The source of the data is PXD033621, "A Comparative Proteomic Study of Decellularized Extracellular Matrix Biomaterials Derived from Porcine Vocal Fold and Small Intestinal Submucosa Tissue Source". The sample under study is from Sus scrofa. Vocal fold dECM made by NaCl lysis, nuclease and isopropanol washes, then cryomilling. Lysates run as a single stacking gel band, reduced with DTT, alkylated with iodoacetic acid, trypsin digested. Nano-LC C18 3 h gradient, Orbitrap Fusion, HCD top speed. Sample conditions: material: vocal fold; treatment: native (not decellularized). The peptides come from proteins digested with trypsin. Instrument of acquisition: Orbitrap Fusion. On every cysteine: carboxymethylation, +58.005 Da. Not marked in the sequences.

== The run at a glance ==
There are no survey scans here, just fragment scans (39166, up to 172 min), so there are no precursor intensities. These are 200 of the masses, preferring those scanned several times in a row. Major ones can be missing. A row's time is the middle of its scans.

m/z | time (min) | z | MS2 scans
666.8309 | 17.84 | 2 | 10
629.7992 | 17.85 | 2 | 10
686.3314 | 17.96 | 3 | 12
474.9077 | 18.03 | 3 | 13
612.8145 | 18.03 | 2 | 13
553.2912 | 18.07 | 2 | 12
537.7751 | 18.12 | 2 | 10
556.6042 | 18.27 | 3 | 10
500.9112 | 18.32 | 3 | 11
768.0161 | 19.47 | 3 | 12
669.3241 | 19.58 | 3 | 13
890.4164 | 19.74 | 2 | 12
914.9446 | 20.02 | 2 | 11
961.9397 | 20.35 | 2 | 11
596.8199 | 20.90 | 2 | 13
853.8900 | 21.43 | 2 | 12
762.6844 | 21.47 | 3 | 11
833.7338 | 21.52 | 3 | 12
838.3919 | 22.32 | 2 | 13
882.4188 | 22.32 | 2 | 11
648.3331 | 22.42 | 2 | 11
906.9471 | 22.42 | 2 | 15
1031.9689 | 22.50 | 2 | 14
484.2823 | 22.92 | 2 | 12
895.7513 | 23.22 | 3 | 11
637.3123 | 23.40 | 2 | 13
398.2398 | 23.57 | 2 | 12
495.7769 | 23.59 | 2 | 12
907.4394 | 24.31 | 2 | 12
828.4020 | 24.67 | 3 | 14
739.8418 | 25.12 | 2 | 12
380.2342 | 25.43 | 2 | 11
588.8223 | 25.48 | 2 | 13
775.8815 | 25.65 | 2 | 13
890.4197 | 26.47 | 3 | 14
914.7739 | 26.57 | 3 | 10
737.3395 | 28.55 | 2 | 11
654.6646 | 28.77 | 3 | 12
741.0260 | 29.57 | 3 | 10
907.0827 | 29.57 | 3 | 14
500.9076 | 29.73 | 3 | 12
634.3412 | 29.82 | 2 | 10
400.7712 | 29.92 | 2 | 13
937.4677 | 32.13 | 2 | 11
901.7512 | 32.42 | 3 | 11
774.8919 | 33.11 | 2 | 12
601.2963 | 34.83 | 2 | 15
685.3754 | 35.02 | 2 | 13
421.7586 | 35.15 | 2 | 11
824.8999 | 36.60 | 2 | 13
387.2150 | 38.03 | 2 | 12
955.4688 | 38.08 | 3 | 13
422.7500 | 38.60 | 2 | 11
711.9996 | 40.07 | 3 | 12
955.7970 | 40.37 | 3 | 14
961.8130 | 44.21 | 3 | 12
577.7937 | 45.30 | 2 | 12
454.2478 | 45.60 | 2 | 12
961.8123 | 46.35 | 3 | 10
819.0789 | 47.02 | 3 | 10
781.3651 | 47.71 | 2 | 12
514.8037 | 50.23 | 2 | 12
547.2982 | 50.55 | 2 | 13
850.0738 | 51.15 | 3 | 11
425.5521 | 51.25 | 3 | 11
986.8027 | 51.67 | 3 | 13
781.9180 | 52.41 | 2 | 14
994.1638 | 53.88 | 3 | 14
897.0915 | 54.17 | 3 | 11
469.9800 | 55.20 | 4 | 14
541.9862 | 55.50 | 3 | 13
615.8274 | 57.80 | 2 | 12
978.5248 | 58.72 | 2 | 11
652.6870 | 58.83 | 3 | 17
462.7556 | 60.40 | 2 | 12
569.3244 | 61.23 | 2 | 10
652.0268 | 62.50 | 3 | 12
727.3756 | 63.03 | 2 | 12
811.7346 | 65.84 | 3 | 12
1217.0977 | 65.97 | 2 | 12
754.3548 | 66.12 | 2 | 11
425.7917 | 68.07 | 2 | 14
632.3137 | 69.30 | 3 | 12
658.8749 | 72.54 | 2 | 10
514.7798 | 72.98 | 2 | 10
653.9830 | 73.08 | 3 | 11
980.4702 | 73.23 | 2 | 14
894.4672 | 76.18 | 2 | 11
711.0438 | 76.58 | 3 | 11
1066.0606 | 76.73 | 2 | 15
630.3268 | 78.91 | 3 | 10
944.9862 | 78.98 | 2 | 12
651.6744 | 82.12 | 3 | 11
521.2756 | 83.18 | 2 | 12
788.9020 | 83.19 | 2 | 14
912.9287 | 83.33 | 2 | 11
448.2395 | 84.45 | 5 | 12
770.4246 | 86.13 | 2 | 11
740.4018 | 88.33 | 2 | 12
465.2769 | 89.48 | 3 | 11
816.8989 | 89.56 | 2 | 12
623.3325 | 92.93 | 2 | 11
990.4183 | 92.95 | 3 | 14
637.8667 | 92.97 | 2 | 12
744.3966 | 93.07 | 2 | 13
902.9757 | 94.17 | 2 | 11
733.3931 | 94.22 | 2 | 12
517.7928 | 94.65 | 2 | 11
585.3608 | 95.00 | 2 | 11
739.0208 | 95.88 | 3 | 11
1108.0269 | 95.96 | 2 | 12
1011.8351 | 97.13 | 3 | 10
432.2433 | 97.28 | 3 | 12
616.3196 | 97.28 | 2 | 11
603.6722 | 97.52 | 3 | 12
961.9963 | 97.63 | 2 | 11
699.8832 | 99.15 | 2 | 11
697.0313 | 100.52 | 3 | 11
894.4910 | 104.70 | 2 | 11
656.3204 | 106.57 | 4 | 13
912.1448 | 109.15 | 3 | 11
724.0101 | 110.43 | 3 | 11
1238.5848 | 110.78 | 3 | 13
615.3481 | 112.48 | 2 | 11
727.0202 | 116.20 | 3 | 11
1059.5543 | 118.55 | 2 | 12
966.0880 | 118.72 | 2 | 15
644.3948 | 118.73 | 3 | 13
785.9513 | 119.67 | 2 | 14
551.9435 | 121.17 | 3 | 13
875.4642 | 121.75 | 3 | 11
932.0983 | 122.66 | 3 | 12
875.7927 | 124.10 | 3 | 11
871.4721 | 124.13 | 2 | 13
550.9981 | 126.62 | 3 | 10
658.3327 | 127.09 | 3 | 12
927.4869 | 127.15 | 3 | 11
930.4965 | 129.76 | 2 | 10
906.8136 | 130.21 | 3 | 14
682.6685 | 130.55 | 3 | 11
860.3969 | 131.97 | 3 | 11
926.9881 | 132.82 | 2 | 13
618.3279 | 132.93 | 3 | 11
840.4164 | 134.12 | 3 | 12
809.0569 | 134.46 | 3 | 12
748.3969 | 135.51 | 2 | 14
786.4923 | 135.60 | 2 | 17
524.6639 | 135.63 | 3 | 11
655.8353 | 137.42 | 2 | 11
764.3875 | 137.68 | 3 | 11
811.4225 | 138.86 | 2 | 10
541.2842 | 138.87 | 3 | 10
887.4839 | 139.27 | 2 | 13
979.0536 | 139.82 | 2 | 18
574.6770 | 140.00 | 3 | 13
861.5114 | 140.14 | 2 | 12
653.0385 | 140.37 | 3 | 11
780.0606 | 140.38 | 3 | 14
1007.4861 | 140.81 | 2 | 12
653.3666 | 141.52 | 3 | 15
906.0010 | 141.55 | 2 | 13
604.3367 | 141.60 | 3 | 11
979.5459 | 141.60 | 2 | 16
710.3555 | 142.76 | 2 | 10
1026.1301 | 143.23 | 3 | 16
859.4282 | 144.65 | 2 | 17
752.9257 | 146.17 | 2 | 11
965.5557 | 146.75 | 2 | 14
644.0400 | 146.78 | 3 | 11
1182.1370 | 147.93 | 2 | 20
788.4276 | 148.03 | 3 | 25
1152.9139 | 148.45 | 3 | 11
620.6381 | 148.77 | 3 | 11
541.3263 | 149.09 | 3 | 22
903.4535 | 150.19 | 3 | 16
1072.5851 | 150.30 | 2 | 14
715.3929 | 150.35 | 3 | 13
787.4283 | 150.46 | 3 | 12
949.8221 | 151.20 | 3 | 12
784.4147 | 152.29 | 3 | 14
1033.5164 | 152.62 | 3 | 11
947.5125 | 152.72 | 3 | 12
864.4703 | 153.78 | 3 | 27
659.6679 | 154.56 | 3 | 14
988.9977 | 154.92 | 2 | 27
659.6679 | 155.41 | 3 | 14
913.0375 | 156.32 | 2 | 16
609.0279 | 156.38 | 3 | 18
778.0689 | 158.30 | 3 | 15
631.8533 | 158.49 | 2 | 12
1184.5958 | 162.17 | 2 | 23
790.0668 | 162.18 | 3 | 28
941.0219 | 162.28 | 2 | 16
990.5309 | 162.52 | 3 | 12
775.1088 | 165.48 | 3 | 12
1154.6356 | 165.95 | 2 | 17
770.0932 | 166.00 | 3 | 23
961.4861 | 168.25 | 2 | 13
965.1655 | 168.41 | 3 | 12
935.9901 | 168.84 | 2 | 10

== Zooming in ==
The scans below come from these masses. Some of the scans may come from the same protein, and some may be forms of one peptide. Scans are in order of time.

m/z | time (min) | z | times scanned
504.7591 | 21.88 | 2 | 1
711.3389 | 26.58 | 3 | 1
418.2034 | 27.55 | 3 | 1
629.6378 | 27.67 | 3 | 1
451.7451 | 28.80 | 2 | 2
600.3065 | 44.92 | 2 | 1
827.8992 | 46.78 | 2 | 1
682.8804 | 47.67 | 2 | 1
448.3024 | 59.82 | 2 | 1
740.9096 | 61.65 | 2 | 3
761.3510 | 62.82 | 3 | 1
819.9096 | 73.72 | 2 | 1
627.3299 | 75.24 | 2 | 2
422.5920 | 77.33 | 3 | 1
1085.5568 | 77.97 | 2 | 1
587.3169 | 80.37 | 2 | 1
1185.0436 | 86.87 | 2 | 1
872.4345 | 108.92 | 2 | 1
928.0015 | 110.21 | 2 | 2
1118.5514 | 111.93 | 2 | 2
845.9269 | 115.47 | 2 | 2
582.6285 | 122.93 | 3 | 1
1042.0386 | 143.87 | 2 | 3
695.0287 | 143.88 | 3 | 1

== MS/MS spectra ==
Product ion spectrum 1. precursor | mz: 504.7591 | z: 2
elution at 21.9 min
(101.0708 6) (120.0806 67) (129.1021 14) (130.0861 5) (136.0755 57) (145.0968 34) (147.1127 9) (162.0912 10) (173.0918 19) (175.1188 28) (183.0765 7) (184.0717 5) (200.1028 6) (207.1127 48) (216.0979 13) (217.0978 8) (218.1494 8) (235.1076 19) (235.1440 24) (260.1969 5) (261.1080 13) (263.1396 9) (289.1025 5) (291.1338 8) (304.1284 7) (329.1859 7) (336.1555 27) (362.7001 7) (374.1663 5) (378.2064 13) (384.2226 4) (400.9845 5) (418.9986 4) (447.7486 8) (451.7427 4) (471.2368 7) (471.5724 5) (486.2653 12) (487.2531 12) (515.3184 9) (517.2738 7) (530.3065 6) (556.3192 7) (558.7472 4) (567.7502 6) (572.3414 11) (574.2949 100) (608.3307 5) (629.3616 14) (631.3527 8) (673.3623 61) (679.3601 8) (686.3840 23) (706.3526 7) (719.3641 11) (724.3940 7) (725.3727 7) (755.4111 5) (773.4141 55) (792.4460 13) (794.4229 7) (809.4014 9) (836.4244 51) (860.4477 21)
Annotated peaks:
Imm-Y	136.0755
a(2)	145.0968
b(2)	173.0918
y(1)	175.1188
b(3)	336.1555
y(4)	517.2738
y(5)	574.2949
y(6)	673.3623
y(7)	836.4244
Call: TAYVGENVR (prob. 0.90)
Protein: Titin (A0A480SN35)
Likely co-fragmented peptide: FSSGGGPGTLK (2+, m/z 504.26): y(1) 147.1127, b(2) 235.1076, y(2) 260.1969, y(5) 515.3184, y(6) 572.3414, y(7) 629.3616, y(8) 686.3840, y(9) 773.4141, y(10) 860.4477

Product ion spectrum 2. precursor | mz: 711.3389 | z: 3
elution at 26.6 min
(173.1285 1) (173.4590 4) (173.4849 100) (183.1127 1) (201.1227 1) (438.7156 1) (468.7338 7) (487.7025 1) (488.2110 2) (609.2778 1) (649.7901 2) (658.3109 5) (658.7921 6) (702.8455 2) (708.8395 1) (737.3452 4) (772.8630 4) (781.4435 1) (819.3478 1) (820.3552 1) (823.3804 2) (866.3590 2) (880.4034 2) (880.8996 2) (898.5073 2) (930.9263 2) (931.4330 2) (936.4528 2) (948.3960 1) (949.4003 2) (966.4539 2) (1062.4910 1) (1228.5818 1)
Annotated peaks:
a(2)	173.1285
b(2)-H2O	183.1127
b(2)	201.1227
y(12)^2	708.8395
y(13)^2	737.3452
y(14)^2	772.8630
y(6)	781.4435
y(15)^2	823.3804
y(16)^2	880.4034
y(16)^2+i	880.8996
y(17)^2	930.9263
y(17)^2+i	931.4330
y(18)^2	966.4539
y(10)	1228.5818
Call: VTATNTAGSTSCQAHLQVER (prob. 0.90)
Protein: Titin (A0A480SN35)

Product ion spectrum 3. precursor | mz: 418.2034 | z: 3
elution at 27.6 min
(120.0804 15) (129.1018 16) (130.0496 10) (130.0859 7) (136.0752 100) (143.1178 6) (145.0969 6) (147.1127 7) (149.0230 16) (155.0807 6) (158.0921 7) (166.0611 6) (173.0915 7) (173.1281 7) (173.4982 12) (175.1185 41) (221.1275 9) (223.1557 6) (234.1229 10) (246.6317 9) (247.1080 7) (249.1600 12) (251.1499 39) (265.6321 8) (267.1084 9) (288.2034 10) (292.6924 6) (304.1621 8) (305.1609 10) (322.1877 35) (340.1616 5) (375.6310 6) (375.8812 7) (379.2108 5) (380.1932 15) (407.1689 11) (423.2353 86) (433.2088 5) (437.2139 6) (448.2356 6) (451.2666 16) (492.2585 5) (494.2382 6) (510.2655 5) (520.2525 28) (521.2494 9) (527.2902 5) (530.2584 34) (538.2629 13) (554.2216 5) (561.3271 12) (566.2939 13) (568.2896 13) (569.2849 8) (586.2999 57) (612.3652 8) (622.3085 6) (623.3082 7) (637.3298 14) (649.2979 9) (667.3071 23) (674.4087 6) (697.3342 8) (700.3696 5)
Annotated peaks:
Imm-F	120.0804
Imm-Y	136.0752
y(1)-NH3	158.0921
y(1)	175.1185
a(2)	223.1557
b(2)	251.1499
internal HE	267.1084
y(2)-NH3	305.1609
y(2)	322.1877
b(3)	380.1932
y(3)	423.2353
b(4)	437.2139
a(5)	510.2655
b(5)-H2O	520.2525
b(5)	538.2629
y(4)-H2O	568.2896
y(4)	586.2999
b(6)-H2O	649.2979
b(6)	667.3071
y(5)-H2O	697.3342
Call: LHEGTEYTFR (prob. 0.99)
Protein: Titin (A0A480SN35)

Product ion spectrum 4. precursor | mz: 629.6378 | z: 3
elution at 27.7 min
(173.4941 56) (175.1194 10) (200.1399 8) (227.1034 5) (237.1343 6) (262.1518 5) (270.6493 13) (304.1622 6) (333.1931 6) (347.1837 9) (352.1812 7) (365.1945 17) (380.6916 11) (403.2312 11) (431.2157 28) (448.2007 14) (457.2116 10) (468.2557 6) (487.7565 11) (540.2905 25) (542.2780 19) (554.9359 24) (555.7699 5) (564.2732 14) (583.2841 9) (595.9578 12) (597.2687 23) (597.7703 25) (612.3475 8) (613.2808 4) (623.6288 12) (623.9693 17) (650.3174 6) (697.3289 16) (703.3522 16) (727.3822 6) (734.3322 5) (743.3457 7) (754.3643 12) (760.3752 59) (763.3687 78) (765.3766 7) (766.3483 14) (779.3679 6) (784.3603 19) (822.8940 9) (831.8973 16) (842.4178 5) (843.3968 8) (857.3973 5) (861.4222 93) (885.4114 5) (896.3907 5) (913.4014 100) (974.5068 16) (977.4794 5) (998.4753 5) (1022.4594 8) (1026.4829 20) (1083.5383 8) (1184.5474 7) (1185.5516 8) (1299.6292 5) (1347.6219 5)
Annotated peaks:
y(1)	175.1194
b(2)-NH3	237.1343
y(4)^2	270.6493
y(2)	304.1622
y(5)^2	352.1812
y(6)^2	380.6916
y(3)	403.2312
y(7)^2	431.2157
b(9)-H2O^2	448.2007
b(4)	468.2557
y(8)^2	487.7565
y(4)	540.2905
b(11)^2	564.2732
b(5)	583.2841
p-NH3^3	623.9693
b(7)	697.3289
y(5)	703.3522
b(14)-NH3^2	734.3322
y(6)-NH3	743.3457
y(6)	760.3752
b(8)-H2O	766.3483
b(8)	784.3603
y(16)-NH3^2	857.3973
y(7)	861.4222
a(9)	885.4114
b(9)	913.4014
y(8)	974.5068
b(10)	1026.4829
b(12)	1184.5474
b(12)+i	1185.5516
b(13)	1347.6219
Call: RPVDDGGSEITGYHVER (prob. 0.99)
Protein: Titin (A0A480SN35)

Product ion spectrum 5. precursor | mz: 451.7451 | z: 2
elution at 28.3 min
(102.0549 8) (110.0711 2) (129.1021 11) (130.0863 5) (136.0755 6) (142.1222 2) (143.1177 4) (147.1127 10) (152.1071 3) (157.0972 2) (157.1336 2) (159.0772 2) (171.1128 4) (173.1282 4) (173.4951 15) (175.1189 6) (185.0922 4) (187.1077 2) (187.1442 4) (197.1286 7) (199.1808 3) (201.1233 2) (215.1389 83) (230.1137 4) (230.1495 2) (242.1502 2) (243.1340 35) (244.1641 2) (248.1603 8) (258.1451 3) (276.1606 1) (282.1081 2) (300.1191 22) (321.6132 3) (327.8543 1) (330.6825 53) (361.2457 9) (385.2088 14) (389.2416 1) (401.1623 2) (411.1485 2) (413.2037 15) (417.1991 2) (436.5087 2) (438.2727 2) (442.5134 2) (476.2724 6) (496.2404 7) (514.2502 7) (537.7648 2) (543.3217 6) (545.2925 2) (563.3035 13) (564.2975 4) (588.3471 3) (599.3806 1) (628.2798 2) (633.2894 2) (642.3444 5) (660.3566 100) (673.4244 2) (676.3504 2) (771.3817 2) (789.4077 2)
Annotated peaks:
Imm-E	102.0549
y(1)-H2O	129.1021
y(1)-NH3	130.0863
y(1)	147.1127
internal PS-CO	157.0972
internal PS	185.0922
a(2)	215.1389
y(2)-H2O	230.1495
b(2)	243.1340
y(2)	248.1603
internal PSD-H2O	282.1081
internal PSD	300.1191
y(6)^2	330.6825
y(3)	361.2457
internal PSDI	413.2037
internal SDIT	417.1991
y(4)	476.2724
internal PSDIT	514.2502
y(5)-H2O	545.2925
y(5)	563.3035
y(6)-H2O	642.3444
y(6)	660.3566
y(7)-H2O	771.3817
Call: LEPSDITK (prob. 0.99)
Protein: Titin (A0A480SN35)

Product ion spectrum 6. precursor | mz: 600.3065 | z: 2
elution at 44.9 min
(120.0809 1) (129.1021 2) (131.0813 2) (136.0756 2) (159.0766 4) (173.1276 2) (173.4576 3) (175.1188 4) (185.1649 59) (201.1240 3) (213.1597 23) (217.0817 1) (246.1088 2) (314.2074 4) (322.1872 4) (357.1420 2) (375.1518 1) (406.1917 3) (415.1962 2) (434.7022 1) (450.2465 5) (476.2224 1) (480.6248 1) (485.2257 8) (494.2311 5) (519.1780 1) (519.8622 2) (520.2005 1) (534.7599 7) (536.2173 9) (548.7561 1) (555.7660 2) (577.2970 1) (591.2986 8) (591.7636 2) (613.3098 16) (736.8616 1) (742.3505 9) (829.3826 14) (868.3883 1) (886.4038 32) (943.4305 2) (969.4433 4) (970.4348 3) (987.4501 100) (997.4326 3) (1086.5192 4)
Annotated peaks:
Imm-F	120.0809
internal TG-CO	131.0813
Imm-Y	136.0756
internal TG	159.0766
internal VT-CO	173.1276
y(1)	175.1188
a(2)	185.1649
internal VT	201.1240
b(2)	213.1597
internal SE	217.0817
internal TGS	246.1088
b(3)	314.2074
y(2)	322.1872
internal TGSE	375.1518
y(6)-H2O^2	406.1917
y(6)^2	415.1962
y(7)-H2O^2	434.7022
y(3)	450.2465
y(8)-H2O^2	485.2257
y(8)^2	494.2311
y(9)-H2O^2	534.7599
p-H2O^2	591.2986
y(4)	613.3098
y(5)	742.3505
y(6)	829.3826
y(7)-H2O	868.3883
y(7)	886.4038
y(8)-H2O	969.4433
y(8)-NH3	970.4348
y(8)	987.4501
y(9)	1086.5192
Call: LVTGSEYQFR (prob. 0.99)
Protein: Titin (A0A480SN35)

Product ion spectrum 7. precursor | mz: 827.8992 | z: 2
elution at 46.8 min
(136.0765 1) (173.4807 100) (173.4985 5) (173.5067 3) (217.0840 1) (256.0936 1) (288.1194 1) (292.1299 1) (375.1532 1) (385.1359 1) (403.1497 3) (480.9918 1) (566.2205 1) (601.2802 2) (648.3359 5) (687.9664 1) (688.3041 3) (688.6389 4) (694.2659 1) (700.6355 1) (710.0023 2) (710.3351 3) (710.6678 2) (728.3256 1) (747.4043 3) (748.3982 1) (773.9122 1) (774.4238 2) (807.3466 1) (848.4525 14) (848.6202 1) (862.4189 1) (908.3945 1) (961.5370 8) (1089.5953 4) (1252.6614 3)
Annotated peaks:
Imm-Y	136.0765
b(2)	217.0840
b(3)-H2O	256.0936
internal TGE	288.1194
a(4)	375.1532
b(4)-H2O	385.1359
b(4)	403.1497
b(5)	566.2205
y(7)	648.3359
b(6)	694.2659
y(8)	747.4043
b(7)	807.3466
y(9)	848.4525
b(8)	908.3945
y(10)	961.5370
y(11)	1089.5953
y(12)	1252.6614
Call: DTGEYQITVSNAAGTK (prob. 0.90)
Protein: Titin (A0A480SN35)

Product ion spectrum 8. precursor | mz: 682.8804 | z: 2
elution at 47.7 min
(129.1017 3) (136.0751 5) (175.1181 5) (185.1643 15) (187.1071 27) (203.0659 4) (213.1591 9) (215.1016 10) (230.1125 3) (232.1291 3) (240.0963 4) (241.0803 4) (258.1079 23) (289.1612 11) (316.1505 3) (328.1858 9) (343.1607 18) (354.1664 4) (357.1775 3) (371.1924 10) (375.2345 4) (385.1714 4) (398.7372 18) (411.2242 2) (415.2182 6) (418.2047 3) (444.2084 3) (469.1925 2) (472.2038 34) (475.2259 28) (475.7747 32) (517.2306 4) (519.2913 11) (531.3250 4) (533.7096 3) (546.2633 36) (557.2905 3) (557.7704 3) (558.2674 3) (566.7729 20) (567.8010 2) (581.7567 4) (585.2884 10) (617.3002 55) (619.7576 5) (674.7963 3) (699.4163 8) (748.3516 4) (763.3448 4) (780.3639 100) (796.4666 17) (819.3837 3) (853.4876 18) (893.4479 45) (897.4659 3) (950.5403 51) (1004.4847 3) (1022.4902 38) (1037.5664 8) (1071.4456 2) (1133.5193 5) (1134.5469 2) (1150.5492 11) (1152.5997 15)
Annotated peaks:
y(1)	175.1181
a(2)	185.1643
b(2)	213.1591
internal LDS	316.1505
b(3)	328.1858
y(3)	375.2345
y(8)^2	398.7372
b(4)	415.2182
y(10)^2	475.7747
y(11)^2	519.2913
y(5)	531.3250
y(12)-H2O^2	567.8010
y(7)	699.4163
y(8)	796.4666
y(9)	853.4876
y(10)	950.5403
y(11)	1037.5664
y(12)	1152.5997
Call: VLDSPGPPAGVTVR (prob. 0.99)
Protein: Titin (A0A480SN35)
Likely co-fragmented peptide: DVQELYAAGENR (2+, m/z 682.83): b(2) 215.1016, y(2) 289.1612, b(3) 343.1607, y(3) 418.2047, b(4) 472.2038, y(4) 475.2259, y(5) 546.2633, b(5) 585.2884, y(6) 617.3002, b(6) 748.3516, y(7) 780.3639, b(7) 819.3837, y(8) 893.4479, y(9) 1022.4902, y(10) 1150.5492

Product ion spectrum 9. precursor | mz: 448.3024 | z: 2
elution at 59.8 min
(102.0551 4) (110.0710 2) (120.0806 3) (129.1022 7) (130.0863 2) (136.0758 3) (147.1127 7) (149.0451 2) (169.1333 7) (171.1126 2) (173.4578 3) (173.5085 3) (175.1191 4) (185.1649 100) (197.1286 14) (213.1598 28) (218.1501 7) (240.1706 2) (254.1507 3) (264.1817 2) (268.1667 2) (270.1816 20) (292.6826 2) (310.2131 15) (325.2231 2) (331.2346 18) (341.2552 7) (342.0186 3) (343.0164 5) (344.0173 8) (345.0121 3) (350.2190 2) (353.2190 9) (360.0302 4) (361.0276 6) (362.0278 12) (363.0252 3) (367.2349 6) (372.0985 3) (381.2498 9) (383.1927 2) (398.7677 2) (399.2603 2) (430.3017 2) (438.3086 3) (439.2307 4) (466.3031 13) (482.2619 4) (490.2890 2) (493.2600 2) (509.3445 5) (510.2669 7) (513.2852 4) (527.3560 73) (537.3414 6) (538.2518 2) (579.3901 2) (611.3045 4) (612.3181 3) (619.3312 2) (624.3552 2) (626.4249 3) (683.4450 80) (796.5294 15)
Annotated peaks:
y(1)-H2O	129.1022
y(1)-NH3	130.0863
y(1)	147.1127
internal VP-CO	169.1333
internal LG	171.1126
a(2)	185.1649
internal VP	197.1286
b(2)	213.1598
y(2)	218.1501
internal GVP	254.1507
y(5)^2	264.1817
b(3)	270.1816
internal PVI	310.2131
y(3)	331.2346
internal GVPV	353.2190
internal LGVP	367.2349
internal PVIA	381.2498
y(8)^2	398.7677
y(4)	430.3017
a(5)	438.3086
b(5)	466.3031
y(5)	527.3560
y(6)	626.4249
y(7)	683.4450
y(8)	796.5294
Call: VLGVPVIAK (prob. 0.99)
Protein: Titin (A0A480SN35)

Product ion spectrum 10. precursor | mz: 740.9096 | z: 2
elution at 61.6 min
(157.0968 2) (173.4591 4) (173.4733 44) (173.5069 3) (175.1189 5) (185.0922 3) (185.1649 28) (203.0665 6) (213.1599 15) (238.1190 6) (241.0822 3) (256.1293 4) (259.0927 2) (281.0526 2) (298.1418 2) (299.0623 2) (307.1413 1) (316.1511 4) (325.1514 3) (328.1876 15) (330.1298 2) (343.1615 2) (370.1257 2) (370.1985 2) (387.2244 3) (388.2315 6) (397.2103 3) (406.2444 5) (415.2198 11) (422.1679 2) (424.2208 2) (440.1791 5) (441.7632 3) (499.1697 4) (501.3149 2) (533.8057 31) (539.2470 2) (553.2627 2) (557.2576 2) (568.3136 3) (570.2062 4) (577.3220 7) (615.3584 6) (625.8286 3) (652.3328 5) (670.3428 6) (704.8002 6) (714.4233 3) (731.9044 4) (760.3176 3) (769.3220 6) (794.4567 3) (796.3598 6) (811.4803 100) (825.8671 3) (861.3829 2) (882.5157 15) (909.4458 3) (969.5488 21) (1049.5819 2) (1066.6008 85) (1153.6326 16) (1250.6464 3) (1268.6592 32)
Annotated peaks:
internal SP-CO	157.0968
y(1)	175.1189
internal SP	185.0922
a(2)	185.1649
internal DS	203.0665
b(2)	213.1599
internal PSA-H2O	238.1190
internal PSA	256.1293
internal LDS-H2O	298.1418
internal LDS	316.1511
b(3)	328.1876
internal SPSA	343.1615
a(4)	387.2244
y(3)	388.2315
b(4)-H2O	397.2103
y(7)^2	406.2444
b(4)	415.2198
y(8)^2	441.7632
y(4)	501.3149
y(10)^2	533.8057
y(11)-H2O^2	568.3136
y(11)^2	577.3220
y(5)	615.3584
y(12)-H2O^2	625.8286
b(7)-H2O	652.3328
b(7)	670.3428
y(6)	714.4233
p-H2O^2	731.9044
y(7)-NH3	794.4567
y(7)	811.4803
y(8)	882.5157
y(9)	969.5488
y(10)-NH3	1049.5819
y(10)	1066.6008
y(11)	1153.6326
y(12)-H2O	1250.6464
y(12)	1268.6592
Call: VLDSPSAPVNLNVR (prob. 0.99)
Protein: Titin (A0A480SN35)

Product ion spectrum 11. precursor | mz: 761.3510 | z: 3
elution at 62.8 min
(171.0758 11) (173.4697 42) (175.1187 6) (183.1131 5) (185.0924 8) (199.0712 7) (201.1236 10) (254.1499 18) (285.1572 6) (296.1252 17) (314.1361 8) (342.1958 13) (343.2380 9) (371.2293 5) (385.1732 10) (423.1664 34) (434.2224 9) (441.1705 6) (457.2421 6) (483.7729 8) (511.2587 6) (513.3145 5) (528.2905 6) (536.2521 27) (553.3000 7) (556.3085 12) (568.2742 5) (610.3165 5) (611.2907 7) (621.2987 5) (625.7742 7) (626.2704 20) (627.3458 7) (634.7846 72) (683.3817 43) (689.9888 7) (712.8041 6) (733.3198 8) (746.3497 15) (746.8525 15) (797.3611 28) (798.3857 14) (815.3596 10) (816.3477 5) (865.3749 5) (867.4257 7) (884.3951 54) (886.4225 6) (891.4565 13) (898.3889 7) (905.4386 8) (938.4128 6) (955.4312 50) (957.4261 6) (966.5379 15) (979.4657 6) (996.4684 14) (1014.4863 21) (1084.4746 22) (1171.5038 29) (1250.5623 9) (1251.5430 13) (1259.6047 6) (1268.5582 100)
Annotated peaks:
y(1)	175.1187
b(2)-H2O	183.1131
internal PS	185.0924
b(2)	201.1236
b(3)-H2O	254.1499
internal AVN	285.1572
internal SEP-H2O	296.1252
internal SEP	314.1361
b(4)	371.2293
internal PSEA	385.1732
y(3)	423.1664
y(4)	536.2521
b(6)	556.3085
b(7)-NH3	610.3165
y(11)-H2O^2	625.7742
y(11)-NH3^2	626.2704
b(7)	627.3458
y(11)^2	634.7846
y(6)	797.3611
b(10)-H2O	867.4257
y(7)	884.3951
y(8)-NH3	938.4128
y(8)	955.4312
b(11)-H2O	996.4684
b(11)	1014.4863
y(9)	1084.4746
y(10)	1171.5038
y(11)-NH3	1251.5430
y(11)	1268.5582
Call: VTAVNAAGNSEPSEASNFISCR (prob. 0.99)
Protein: Titin (A0A480SN35)

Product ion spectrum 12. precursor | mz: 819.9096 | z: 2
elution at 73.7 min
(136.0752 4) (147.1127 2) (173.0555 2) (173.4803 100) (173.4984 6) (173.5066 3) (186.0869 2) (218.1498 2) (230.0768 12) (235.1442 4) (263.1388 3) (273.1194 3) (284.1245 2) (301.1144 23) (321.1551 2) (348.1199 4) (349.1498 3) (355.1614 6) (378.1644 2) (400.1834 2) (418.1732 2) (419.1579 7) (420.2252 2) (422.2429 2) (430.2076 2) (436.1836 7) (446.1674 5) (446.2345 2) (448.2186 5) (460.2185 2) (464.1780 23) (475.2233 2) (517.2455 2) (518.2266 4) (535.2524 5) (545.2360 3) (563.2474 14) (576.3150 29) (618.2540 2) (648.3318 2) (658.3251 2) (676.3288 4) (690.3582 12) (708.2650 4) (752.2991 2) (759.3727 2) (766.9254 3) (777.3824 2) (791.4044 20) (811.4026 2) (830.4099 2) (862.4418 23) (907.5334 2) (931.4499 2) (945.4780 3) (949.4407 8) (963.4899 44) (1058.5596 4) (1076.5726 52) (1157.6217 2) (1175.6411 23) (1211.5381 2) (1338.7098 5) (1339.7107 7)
Annotated peaks:
Imm-Y	136.0752
y(1)	147.1127
b(2)	173.0555
internal GGA	186.0869
y(2)	218.1498
b(3)	230.0768
internal YV-CO	235.1442
internal YV	263.1388
a(4)	273.1194
b(4)	301.1144
internal GGAY	349.1498
y(4)	422.2429
internal PGGFA	430.2076
a(5)	436.1836
b(5)-H2O	446.1674
b(5)	464.1780
a(6)	535.2524
b(6)-H2O	545.2360
b(6)	563.2474
y(6)	576.3150
a(7)	648.3318
b(7)-H2O	658.3251
b(7)	676.3288
y(7)	690.3582
b(8)-H2O	759.3727
b(8)	777.3824
y(8)	791.4044
p-NH3^2	811.4026
b(9)-H2O	830.4099
y(9)	862.4418
b(10)-H2O	931.4499
y(10)-H2O	945.4780
y(10)	963.4899
y(11)-H2O	1058.5596
y(11)	1076.5726
y(12)-H2O	1157.6217
y(12)	1175.6411
y(13)	1338.7098
y(13)+i	1339.7107
Call: DGGAYVLTATNPGGFAK (prob. 0.99)
Protein: Titin (A0A480SN35)

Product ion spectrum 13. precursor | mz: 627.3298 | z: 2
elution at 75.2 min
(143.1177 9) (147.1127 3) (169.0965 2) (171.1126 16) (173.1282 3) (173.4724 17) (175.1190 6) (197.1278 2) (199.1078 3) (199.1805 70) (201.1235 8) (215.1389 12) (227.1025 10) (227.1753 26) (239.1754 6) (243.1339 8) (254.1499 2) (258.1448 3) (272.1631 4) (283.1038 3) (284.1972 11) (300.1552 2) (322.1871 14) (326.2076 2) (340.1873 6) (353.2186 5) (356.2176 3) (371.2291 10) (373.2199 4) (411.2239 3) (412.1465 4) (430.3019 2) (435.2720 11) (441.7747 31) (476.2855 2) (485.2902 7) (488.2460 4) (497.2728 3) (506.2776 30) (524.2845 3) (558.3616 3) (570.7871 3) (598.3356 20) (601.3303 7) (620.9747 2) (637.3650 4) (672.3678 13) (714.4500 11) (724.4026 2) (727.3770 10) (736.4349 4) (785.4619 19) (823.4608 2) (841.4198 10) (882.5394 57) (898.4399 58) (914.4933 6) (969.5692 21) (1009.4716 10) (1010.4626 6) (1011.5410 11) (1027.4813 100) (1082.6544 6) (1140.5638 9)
Annotated peaks:
y(1)	175.1190
a(2)	199.1805
internal IE-CO	215.1389
b(2)	227.1753
internal IE	243.1339
internal IEG	300.1552
y(2)	322.1871
b(3)	356.2176
y(3)	435.2720
y(9)^2	570.7871
y(4)	598.3356
y(5)	727.3770
y(6)	841.4198
y(7)	898.4399
y(8)-H2O	1009.4716
y(8)-NH3	1010.4626
y(8)	1027.4813
y(9)	1140.5638
Call: LIEGNEYIFR (prob. 0.50) or LLEGNEYIFR (prob. 0.50)
Leucine and isoleucine cannot be told apart here.
Protein: Titin (A0A480SN35)

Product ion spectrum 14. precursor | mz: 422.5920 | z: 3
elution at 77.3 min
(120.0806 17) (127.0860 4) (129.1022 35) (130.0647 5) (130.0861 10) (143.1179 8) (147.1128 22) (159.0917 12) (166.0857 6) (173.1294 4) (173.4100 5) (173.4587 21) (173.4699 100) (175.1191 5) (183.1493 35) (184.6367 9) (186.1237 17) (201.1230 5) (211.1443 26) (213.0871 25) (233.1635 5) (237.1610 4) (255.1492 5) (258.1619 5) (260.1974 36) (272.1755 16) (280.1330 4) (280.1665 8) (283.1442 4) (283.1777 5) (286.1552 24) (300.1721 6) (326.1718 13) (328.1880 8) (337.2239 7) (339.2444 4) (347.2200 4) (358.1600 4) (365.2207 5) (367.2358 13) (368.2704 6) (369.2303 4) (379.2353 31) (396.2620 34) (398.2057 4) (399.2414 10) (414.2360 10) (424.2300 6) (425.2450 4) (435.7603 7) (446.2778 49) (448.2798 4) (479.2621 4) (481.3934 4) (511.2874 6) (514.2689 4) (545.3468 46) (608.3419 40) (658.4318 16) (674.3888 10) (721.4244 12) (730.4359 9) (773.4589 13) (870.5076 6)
Annotated peaks:
y(1)-H2O	129.1022
y(1)-NH3	130.0861
y(1)	147.1128
Imm-W	159.0917
internal PI-CO	183.1493
b(2)	186.1237
internal PI	211.1443
internal PD	213.0871
internal VW-CO	258.1619
y(2)	260.1974
internal WL-CO	272.1755
b(3)	283.1777
internal VW	286.1552
internal WL	300.1721
internal IPD	326.1718
internal DIV	328.1880
b(4)-NH3	379.2353
b(4)	396.2620
internal IVW	399.2414
y(7)^2	435.7603
y(3)	446.2778
internal DIVW	514.2689
y(4)	545.3468
b(6)	608.3419
y(5)	658.4318
b(7)	721.4244
y(6)	773.4589
y(7)	870.5076
Call: GKPIPDIVWLK (prob. 0.99)
Protein: Titin (A0A480SN35)

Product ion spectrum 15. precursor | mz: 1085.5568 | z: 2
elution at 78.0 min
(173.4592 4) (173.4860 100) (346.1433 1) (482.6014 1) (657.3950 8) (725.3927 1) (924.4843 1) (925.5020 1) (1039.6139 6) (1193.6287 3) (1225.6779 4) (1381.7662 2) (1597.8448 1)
Annotated peaks:
b(3)	346.1433
y(7)	657.3950
y(11)	1039.6139
y(13)	1225.6779
y(15)	1381.7662
y(17)	1597.8448
Call: ICAINSEGVGEPATIPGSVVAK (prob. 0.90)
Protein: Titin (A0A480SN35)

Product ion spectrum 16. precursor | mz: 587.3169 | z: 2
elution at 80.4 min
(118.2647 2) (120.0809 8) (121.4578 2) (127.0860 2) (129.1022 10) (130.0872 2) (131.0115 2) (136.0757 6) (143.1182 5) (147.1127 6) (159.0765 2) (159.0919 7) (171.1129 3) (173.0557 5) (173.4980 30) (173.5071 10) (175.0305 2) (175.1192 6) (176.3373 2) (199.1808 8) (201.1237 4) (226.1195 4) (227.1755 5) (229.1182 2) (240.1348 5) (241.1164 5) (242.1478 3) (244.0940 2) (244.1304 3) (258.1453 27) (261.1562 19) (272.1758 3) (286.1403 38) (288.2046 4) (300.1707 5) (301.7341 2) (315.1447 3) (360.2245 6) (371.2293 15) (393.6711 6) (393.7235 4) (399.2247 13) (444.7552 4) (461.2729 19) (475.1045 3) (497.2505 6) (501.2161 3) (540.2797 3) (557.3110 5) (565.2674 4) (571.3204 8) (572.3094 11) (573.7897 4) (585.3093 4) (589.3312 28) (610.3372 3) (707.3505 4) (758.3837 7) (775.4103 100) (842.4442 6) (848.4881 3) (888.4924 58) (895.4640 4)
Annotated peaks:
y(1)-H2O	129.1022
y(1)-NH3	130.0872
internal GI-CO	143.1182
y(1)	147.1127
Imm-W	159.0919
internal GI	171.1129
b(2)	173.0557
internal IL-CO	199.1808
internal TV	201.1237
internal IL	227.1755
y(2)-NH3	244.1304
a(3)	258.1453
y(2)	261.1562
internal LW-CO	272.1758
b(3)	286.1403
internal LW	300.1707
internal WQ	315.1447
y(3)	360.2245
a(4)	371.2293
b(4)	399.2247
y(7)^2	444.7552
y(4)	461.2729
a(5)	557.3110
y(5)-H2O	571.3204
y(5)-NH3	572.3094
b(5)	585.3093
y(5)	589.3312
y(6)-NH3	758.3837
y(6)	775.4103
y(7)	888.4924
b(8)-H2O	895.4640
Call: N(+0.98)GILWQTVNK (prob. 0.99)
Protein: Titin (A0A480SN35)

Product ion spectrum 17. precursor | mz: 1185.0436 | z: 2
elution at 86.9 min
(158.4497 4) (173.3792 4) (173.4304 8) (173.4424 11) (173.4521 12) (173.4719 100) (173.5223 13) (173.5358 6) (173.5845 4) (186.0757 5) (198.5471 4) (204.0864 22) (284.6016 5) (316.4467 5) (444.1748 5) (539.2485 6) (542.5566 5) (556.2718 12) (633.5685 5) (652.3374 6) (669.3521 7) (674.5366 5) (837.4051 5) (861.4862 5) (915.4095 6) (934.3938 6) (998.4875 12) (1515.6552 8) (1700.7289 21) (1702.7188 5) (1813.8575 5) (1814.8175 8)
Annotated peaks:
b(6)-NH3	539.2485
b(6)	556.2718
b(7)-NH3	652.3374
b(7)	669.3521
b(9)-NH3	837.4051
y(13)	1515.6552
y(15)	1700.7289
Call: VAAENAIGQSDYCEVEDSVLAK (prob. 0.60)
Protein: Titin (A0A480SN35), if the peptide is right

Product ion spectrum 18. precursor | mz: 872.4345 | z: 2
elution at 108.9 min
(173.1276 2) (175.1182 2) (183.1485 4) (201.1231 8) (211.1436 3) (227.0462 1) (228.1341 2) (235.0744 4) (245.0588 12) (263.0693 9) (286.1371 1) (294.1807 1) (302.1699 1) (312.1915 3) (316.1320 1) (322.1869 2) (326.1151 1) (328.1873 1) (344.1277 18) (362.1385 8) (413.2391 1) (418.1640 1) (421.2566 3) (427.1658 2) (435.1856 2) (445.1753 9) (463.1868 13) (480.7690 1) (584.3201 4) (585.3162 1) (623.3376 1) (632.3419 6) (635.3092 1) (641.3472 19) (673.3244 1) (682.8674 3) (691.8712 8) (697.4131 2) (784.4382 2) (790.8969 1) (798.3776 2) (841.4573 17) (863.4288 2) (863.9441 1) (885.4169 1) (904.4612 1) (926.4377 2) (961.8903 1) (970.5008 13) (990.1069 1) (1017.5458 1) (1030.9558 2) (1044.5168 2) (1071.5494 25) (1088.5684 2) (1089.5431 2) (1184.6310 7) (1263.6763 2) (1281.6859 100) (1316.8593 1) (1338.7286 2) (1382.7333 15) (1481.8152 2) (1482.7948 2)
Annotated peaks:
internal TV-CO	173.1276
y(1)	175.1182
internal PL-CO	183.1485
internal TV	201.1231
internal PL	211.1436
a(2)	235.0744
b(2)-H2O	245.0588
b(2)	263.0693
internal TPL-H2O	294.1807
internal TVT	302.1699
internal TPL	312.1915
y(2)	322.1869
b(3)-H2O	344.1277
b(3)	362.1385
internal TPLT	413.2391
y(3)	421.2566
b(4)-H2O	445.1753
b(4)	463.1868
y(4)	584.3201
y(11)-H2O^2	632.3419
y(11)^2	641.3472
b(6)	673.3244
y(12)-H2O^2	682.8674
y(12)^2	691.8712
y(6)	784.4382
y(7)	841.4573
p-H2O^2	863.4288
y(8)	970.5008
y(9)	1071.5494
y(10)	1184.6310
y(11)-H2O	1263.6763
y(11)	1281.6859
y(12)	1382.7333
y(13)	1481.8152
Call: CTVTPLTEGSLYVFR (prob. 0.99)
Protein: Titin (A0A480SN35)

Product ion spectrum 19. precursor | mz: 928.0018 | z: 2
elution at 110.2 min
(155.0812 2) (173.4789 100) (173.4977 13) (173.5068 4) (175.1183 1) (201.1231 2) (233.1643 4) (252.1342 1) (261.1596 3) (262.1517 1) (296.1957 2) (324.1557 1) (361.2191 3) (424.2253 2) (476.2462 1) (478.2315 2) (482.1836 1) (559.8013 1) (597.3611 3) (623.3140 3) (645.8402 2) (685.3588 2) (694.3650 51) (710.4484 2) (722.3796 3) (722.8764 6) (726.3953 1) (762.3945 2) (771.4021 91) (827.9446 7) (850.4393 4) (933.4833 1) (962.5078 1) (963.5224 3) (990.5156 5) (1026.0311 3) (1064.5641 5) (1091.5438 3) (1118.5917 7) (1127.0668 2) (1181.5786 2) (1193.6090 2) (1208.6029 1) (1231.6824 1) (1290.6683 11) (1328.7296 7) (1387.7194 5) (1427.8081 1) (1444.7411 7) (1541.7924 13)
Annotated peaks:
internal PG	155.0812
y(1)	175.1183
b(2)	201.1231
internal PGP	252.1342
y(2)	262.1517
b(3)-H2O	296.1957
internal PPE	324.1557
y(3)	361.2191
y(4)	476.2462
internal PGPPE	478.2315
y(5)	623.3140
y(11)^2	645.8402
y(12)-H2O^2	685.3588
y(12)^2	694.3650
y(6)	722.3796
y(13)^2	722.8764
y(14)-H2O^2	762.3945
y(14)^2	771.4021
y(15)^2	827.9446
y(7)	850.4393
y(8)	963.5224
y(9)	1064.5641
y(10)	1193.6090
y(11)	1290.6683
y(12)	1387.7194
y(13)	1444.7411
y(14)	1541.7924
Call: ISIPGPPETLQVFDVSR (prob. 0.99)
Protein: Titin (A0A480SN35)

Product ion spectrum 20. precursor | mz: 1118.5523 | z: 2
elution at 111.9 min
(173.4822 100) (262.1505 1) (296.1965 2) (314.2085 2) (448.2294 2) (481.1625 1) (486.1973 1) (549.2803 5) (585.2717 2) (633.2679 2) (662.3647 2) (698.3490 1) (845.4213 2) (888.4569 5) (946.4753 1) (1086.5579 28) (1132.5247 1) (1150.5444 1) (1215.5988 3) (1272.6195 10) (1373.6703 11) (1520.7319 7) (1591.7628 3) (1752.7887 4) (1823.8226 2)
Annotated peaks:
y(2)	262.1505
b(3)-H2O	296.1965
b(3)	314.2085
y(3)	448.2294
y(4)	549.2803
y(5)	662.3647
b(7)-H2O	698.3490
b(8)-H2O	845.4213
y(7)	888.4569
b(9)-H2O	946.4753
y(9)	1086.5579
b(11)-H2O	1132.5247
b(11)	1150.5444
y(10)	1215.5988
y(11)	1272.6195
y(12)	1373.6703
y(13)	1520.7319
y(14)	1591.7628
y(15)	1752.7887
y(16)	1823.8226
Call: VLTVACAFTGEPTPEITWSR (prob. 0.99)
Protein: Titin (A0A480SN35)

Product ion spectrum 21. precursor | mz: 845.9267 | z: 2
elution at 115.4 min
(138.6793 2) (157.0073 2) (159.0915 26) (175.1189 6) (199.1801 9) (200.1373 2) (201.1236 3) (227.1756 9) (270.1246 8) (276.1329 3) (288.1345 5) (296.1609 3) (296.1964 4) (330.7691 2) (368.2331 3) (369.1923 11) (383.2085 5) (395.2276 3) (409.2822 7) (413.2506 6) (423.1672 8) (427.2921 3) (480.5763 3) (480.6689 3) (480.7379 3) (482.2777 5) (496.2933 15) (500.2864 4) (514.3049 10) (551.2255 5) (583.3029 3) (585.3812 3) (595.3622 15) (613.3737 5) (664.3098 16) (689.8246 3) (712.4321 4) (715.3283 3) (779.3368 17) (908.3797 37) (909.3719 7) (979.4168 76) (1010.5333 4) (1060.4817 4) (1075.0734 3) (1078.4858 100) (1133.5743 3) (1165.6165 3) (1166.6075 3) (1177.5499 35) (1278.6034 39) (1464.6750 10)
Annotated peaks:
Imm-W	159.0915
y(1)	175.1189
a(2)	199.1801
internal TV	201.1236
b(2)	227.1756
internal WT-H2O	270.1246
internal WT	288.1345
y(3)	423.1672
b(4)-H2O	496.2933
internal LWTV	500.2864
b(4)	514.3049
y(4)	551.2255
a(5)	585.3812
b(5)-H2O	595.3622
b(5)	613.3737
y(5)	664.3098
y(6)	779.3368
y(7)	908.3797
y(8)	979.4168
y(9)-H2O	1060.4817
y(9)	1078.4858
y(10)	1177.5499
y(11)	1278.6034
y(12)	1464.6750
Call: LLWTVVAEDIQSCR (prob. 0.99)
Protein: Titin (A0A480SN35)

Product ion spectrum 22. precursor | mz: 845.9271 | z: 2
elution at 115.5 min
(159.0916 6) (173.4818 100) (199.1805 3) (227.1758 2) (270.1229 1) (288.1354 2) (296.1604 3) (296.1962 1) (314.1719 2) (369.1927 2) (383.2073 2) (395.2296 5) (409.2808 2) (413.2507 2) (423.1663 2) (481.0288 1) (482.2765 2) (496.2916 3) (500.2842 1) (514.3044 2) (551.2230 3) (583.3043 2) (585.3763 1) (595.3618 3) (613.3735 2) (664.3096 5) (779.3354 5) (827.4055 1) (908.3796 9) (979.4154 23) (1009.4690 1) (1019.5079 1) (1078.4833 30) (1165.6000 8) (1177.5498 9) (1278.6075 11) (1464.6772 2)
Same precursor as scan 21 and at about the same time. Shared peaks include that scan's y(5), y(6), y(7), y(8), y(9), y(10), y(11) and y(12).
Annotated peaks:
Imm-W	159.0916
a(2)	199.1805
b(2)	227.1758
internal WT-H2O	270.1229
internal WT	288.1354
b(3)	413.2507
y(3)	423.1663
b(4)-H2O	496.2916
internal LWTV	500.2842
b(4)	514.3044
y(4)	551.2230
a(5)	585.3763
b(5)-H2O	595.3618
b(5)	613.3735
y(5)	664.3096
y(6)	779.3354
y(7)	908.3796
y(8)	979.4154
y(9)	1078.4833
y(10)	1177.5498
y(11)	1278.6075
y(12)	1464.6772
Call: LLWTVVAEDIQSCR (prob. 0.99)
Protein: Titin (A0A480SN35)

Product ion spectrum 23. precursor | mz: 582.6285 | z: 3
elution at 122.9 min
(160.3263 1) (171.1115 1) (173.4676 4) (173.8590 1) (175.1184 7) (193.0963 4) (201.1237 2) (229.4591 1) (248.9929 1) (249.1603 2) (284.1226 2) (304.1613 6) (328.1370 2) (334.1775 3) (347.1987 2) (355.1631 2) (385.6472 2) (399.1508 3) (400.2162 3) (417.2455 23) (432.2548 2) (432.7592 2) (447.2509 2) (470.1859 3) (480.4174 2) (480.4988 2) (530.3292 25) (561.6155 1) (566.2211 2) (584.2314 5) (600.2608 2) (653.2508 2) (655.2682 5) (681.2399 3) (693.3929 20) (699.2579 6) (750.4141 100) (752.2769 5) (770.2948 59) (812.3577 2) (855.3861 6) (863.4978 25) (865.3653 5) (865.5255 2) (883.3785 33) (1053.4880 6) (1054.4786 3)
Annotated peaks:
internal LG	171.1115
y(1)	175.1184
internal PAD	284.1226
y(2)	304.1613
internal LGY	334.1775
y(5)^2	347.1987
b(4)	355.1631
internal PADD	399.1508
y(3)-NH3	400.2162
y(3)	417.2455
y(7)^2	432.2548
b(5)	470.1859
y(4)	530.3292
b(7)-H2O	566.2211
b(7)	584.2314
b(8)	655.2682
y(5)	693.3929
y(6)	750.4141
b(9)-H2O	752.2769
b(9)	770.2948
a(10)	855.3861
y(7)	863.4978
b(10)-H2O	865.3653
b(10)	883.3785
b(12)	1053.4880
Call: APADDGGADILGYILER (prob. 0.99)
Protein: Titin (A0A480SN35)

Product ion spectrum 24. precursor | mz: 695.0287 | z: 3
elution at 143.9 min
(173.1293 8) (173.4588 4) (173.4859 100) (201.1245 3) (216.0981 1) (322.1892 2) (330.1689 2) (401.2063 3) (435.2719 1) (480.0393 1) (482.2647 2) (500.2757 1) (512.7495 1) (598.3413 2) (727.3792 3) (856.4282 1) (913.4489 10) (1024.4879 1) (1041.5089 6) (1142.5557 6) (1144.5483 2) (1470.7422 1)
Annotated peaks:
a(2)	173.1293
b(2)	201.1245
y(2)	322.1892
b(3)	330.1689
b(4)	401.2063
y(3)	435.2719
b(5)-H2O	482.2647
b(5)	500.2757
y(8)-NH3^2	512.7495
y(4)	598.3413
y(5)	727.3792
y(6)	856.4282
y(7)	913.4489
y(8)-NH3	1024.4879
y(8)	1041.5089
y(9)	1142.5557
y(12)	1470.7422
Call: SLEAVITNLTQGEEYLFR (prob. 0.99)
Protein: Titin (A0A480SN35)

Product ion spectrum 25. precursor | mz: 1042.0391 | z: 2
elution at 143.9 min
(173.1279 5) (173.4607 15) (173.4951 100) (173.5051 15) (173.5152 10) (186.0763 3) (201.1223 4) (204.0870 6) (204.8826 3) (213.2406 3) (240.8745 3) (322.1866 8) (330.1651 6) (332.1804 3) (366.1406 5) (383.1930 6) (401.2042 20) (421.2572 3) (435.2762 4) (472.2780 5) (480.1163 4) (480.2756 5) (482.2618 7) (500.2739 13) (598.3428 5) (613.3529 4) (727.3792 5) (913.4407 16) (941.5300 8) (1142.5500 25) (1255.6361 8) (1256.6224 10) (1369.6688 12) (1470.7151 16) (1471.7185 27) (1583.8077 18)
Same neutral mass as scan 24, in a different charge state and at about the same time. The peaks in common include that scan's b(5), y(2), y(3), y(4), y(5), y(7), y(9) and y(12).
Annotated peaks:
a(2)	173.1279
b(2)	201.1223
y(2)	322.1866
b(3)	330.1651
b(4)-H2O	383.1930
b(4)	401.2042
y(3)	435.2762
a(5)	472.2780
b(5)-H2O	482.2618
b(5)	500.2739
y(4)	598.3428
b(6)	613.3529
y(5)	727.3792
y(7)	913.4407
b(9)	941.5300
y(9)	1142.5500
y(10)	1255.6361
y(11)	1369.6688
y(12)	1470.7151
y(12)+i	1471.7185
y(13)	1583.8077
Call: SLEAVITNLTQGEEYLFR (prob. 0.99)
Protein: Titin (A0A480SN35)

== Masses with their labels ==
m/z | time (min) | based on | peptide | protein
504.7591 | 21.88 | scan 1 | TAYVGENVR | Titin (A0A480SN35)
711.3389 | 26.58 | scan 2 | VTATNTAGSTSCQAHLQVER | Titin (A0A480SN35)
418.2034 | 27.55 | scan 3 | LHEGTEYTFR | Titin (A0A480SN35)
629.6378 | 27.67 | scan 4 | RPVDDGGSEITGYHVER | Titin (A0A480SN35)
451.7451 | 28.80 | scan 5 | LEPSDITK | Titin (A0A480SN35)
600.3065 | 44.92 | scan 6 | LVTGSEYQFR | Titin (A0A480SN35)
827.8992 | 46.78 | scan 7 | DTGEYQITVSNAAGTK | Titin (A0A480SN35)
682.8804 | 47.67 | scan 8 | VLDSPGPPAGVTVR | Titin (A0A480SN35)
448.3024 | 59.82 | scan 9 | VLGVPVIAK | Titin (A0A480SN35)
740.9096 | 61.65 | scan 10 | VLDSPSAPVNLNVR | Titin (A0A480SN35)
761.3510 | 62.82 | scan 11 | VTAVNAAGNSEPSEASNFISCR | Titin (A0A480SN35)
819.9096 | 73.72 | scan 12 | DGGAYVLTATNPGGFAK | Titin (A0A480SN35)
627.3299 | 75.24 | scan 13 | LIEGNEYIFR (I or L uncertain) | Titin (A0A480SN35)
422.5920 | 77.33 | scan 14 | GKPIPDIVWLK | Titin (A0A480SN35)
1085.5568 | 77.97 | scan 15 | ICAINSEGVGEPATIPGSVVAK | Titin (A0A480SN35)
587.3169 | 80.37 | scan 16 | N(+0.98)GILWQTVNK | Titin (A0A480SN35)
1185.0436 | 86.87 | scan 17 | VAAENAIGQSDYCEVEDSVLAK (uncertain) | Titin (A0A480SN35), if the peptide is right
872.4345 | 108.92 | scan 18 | CTVTPLTEGSLYVFR | Titin (A0A480SN35)
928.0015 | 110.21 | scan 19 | ISIPGPPETLQVFDVSR | Titin (A0A480SN35)
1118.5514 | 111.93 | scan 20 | VLTVACAFTGEPTPEITWSR | Titin (A0A480SN35)
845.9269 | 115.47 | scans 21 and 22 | LLWTVVAEDIQSCR | Titin (A0A480SN35)
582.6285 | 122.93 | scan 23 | APADDGGADILGYILER | Titin (A0A480SN35)
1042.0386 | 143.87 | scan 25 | SLEAVITNLTQGEEYLFR | Titin (A0A480SN35)
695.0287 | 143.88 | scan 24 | SLEAVITNLTQGEEYLFR | Titin (A0A480SN35)

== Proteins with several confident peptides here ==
- Scans 1, 2, 3, 4, 5, 6, 7, 8, 9, 10, 11, 12, 13, 14, 15, 16, 18, 19, 20, 21, 22, 23, 24 and 25: 22 peptides of Titin (A0A480SN35). These scans cover residues 8664-8671, 8917-8931, 12352-12367, 13135-13144, 14915-14924, 15292-15305, 15369-15385, 16076-16085, 16303-16319, 17960-17977, 19073-19081, 19508-19518, 19853-19874, 19970-19983, 20326-20335, 21049-21062, 24090-24111, 24704-24720, 25026-25042, 26475-26483, 26643-26662 and 28034-28053 of its 28113 residues. Scan 17 may belong here too.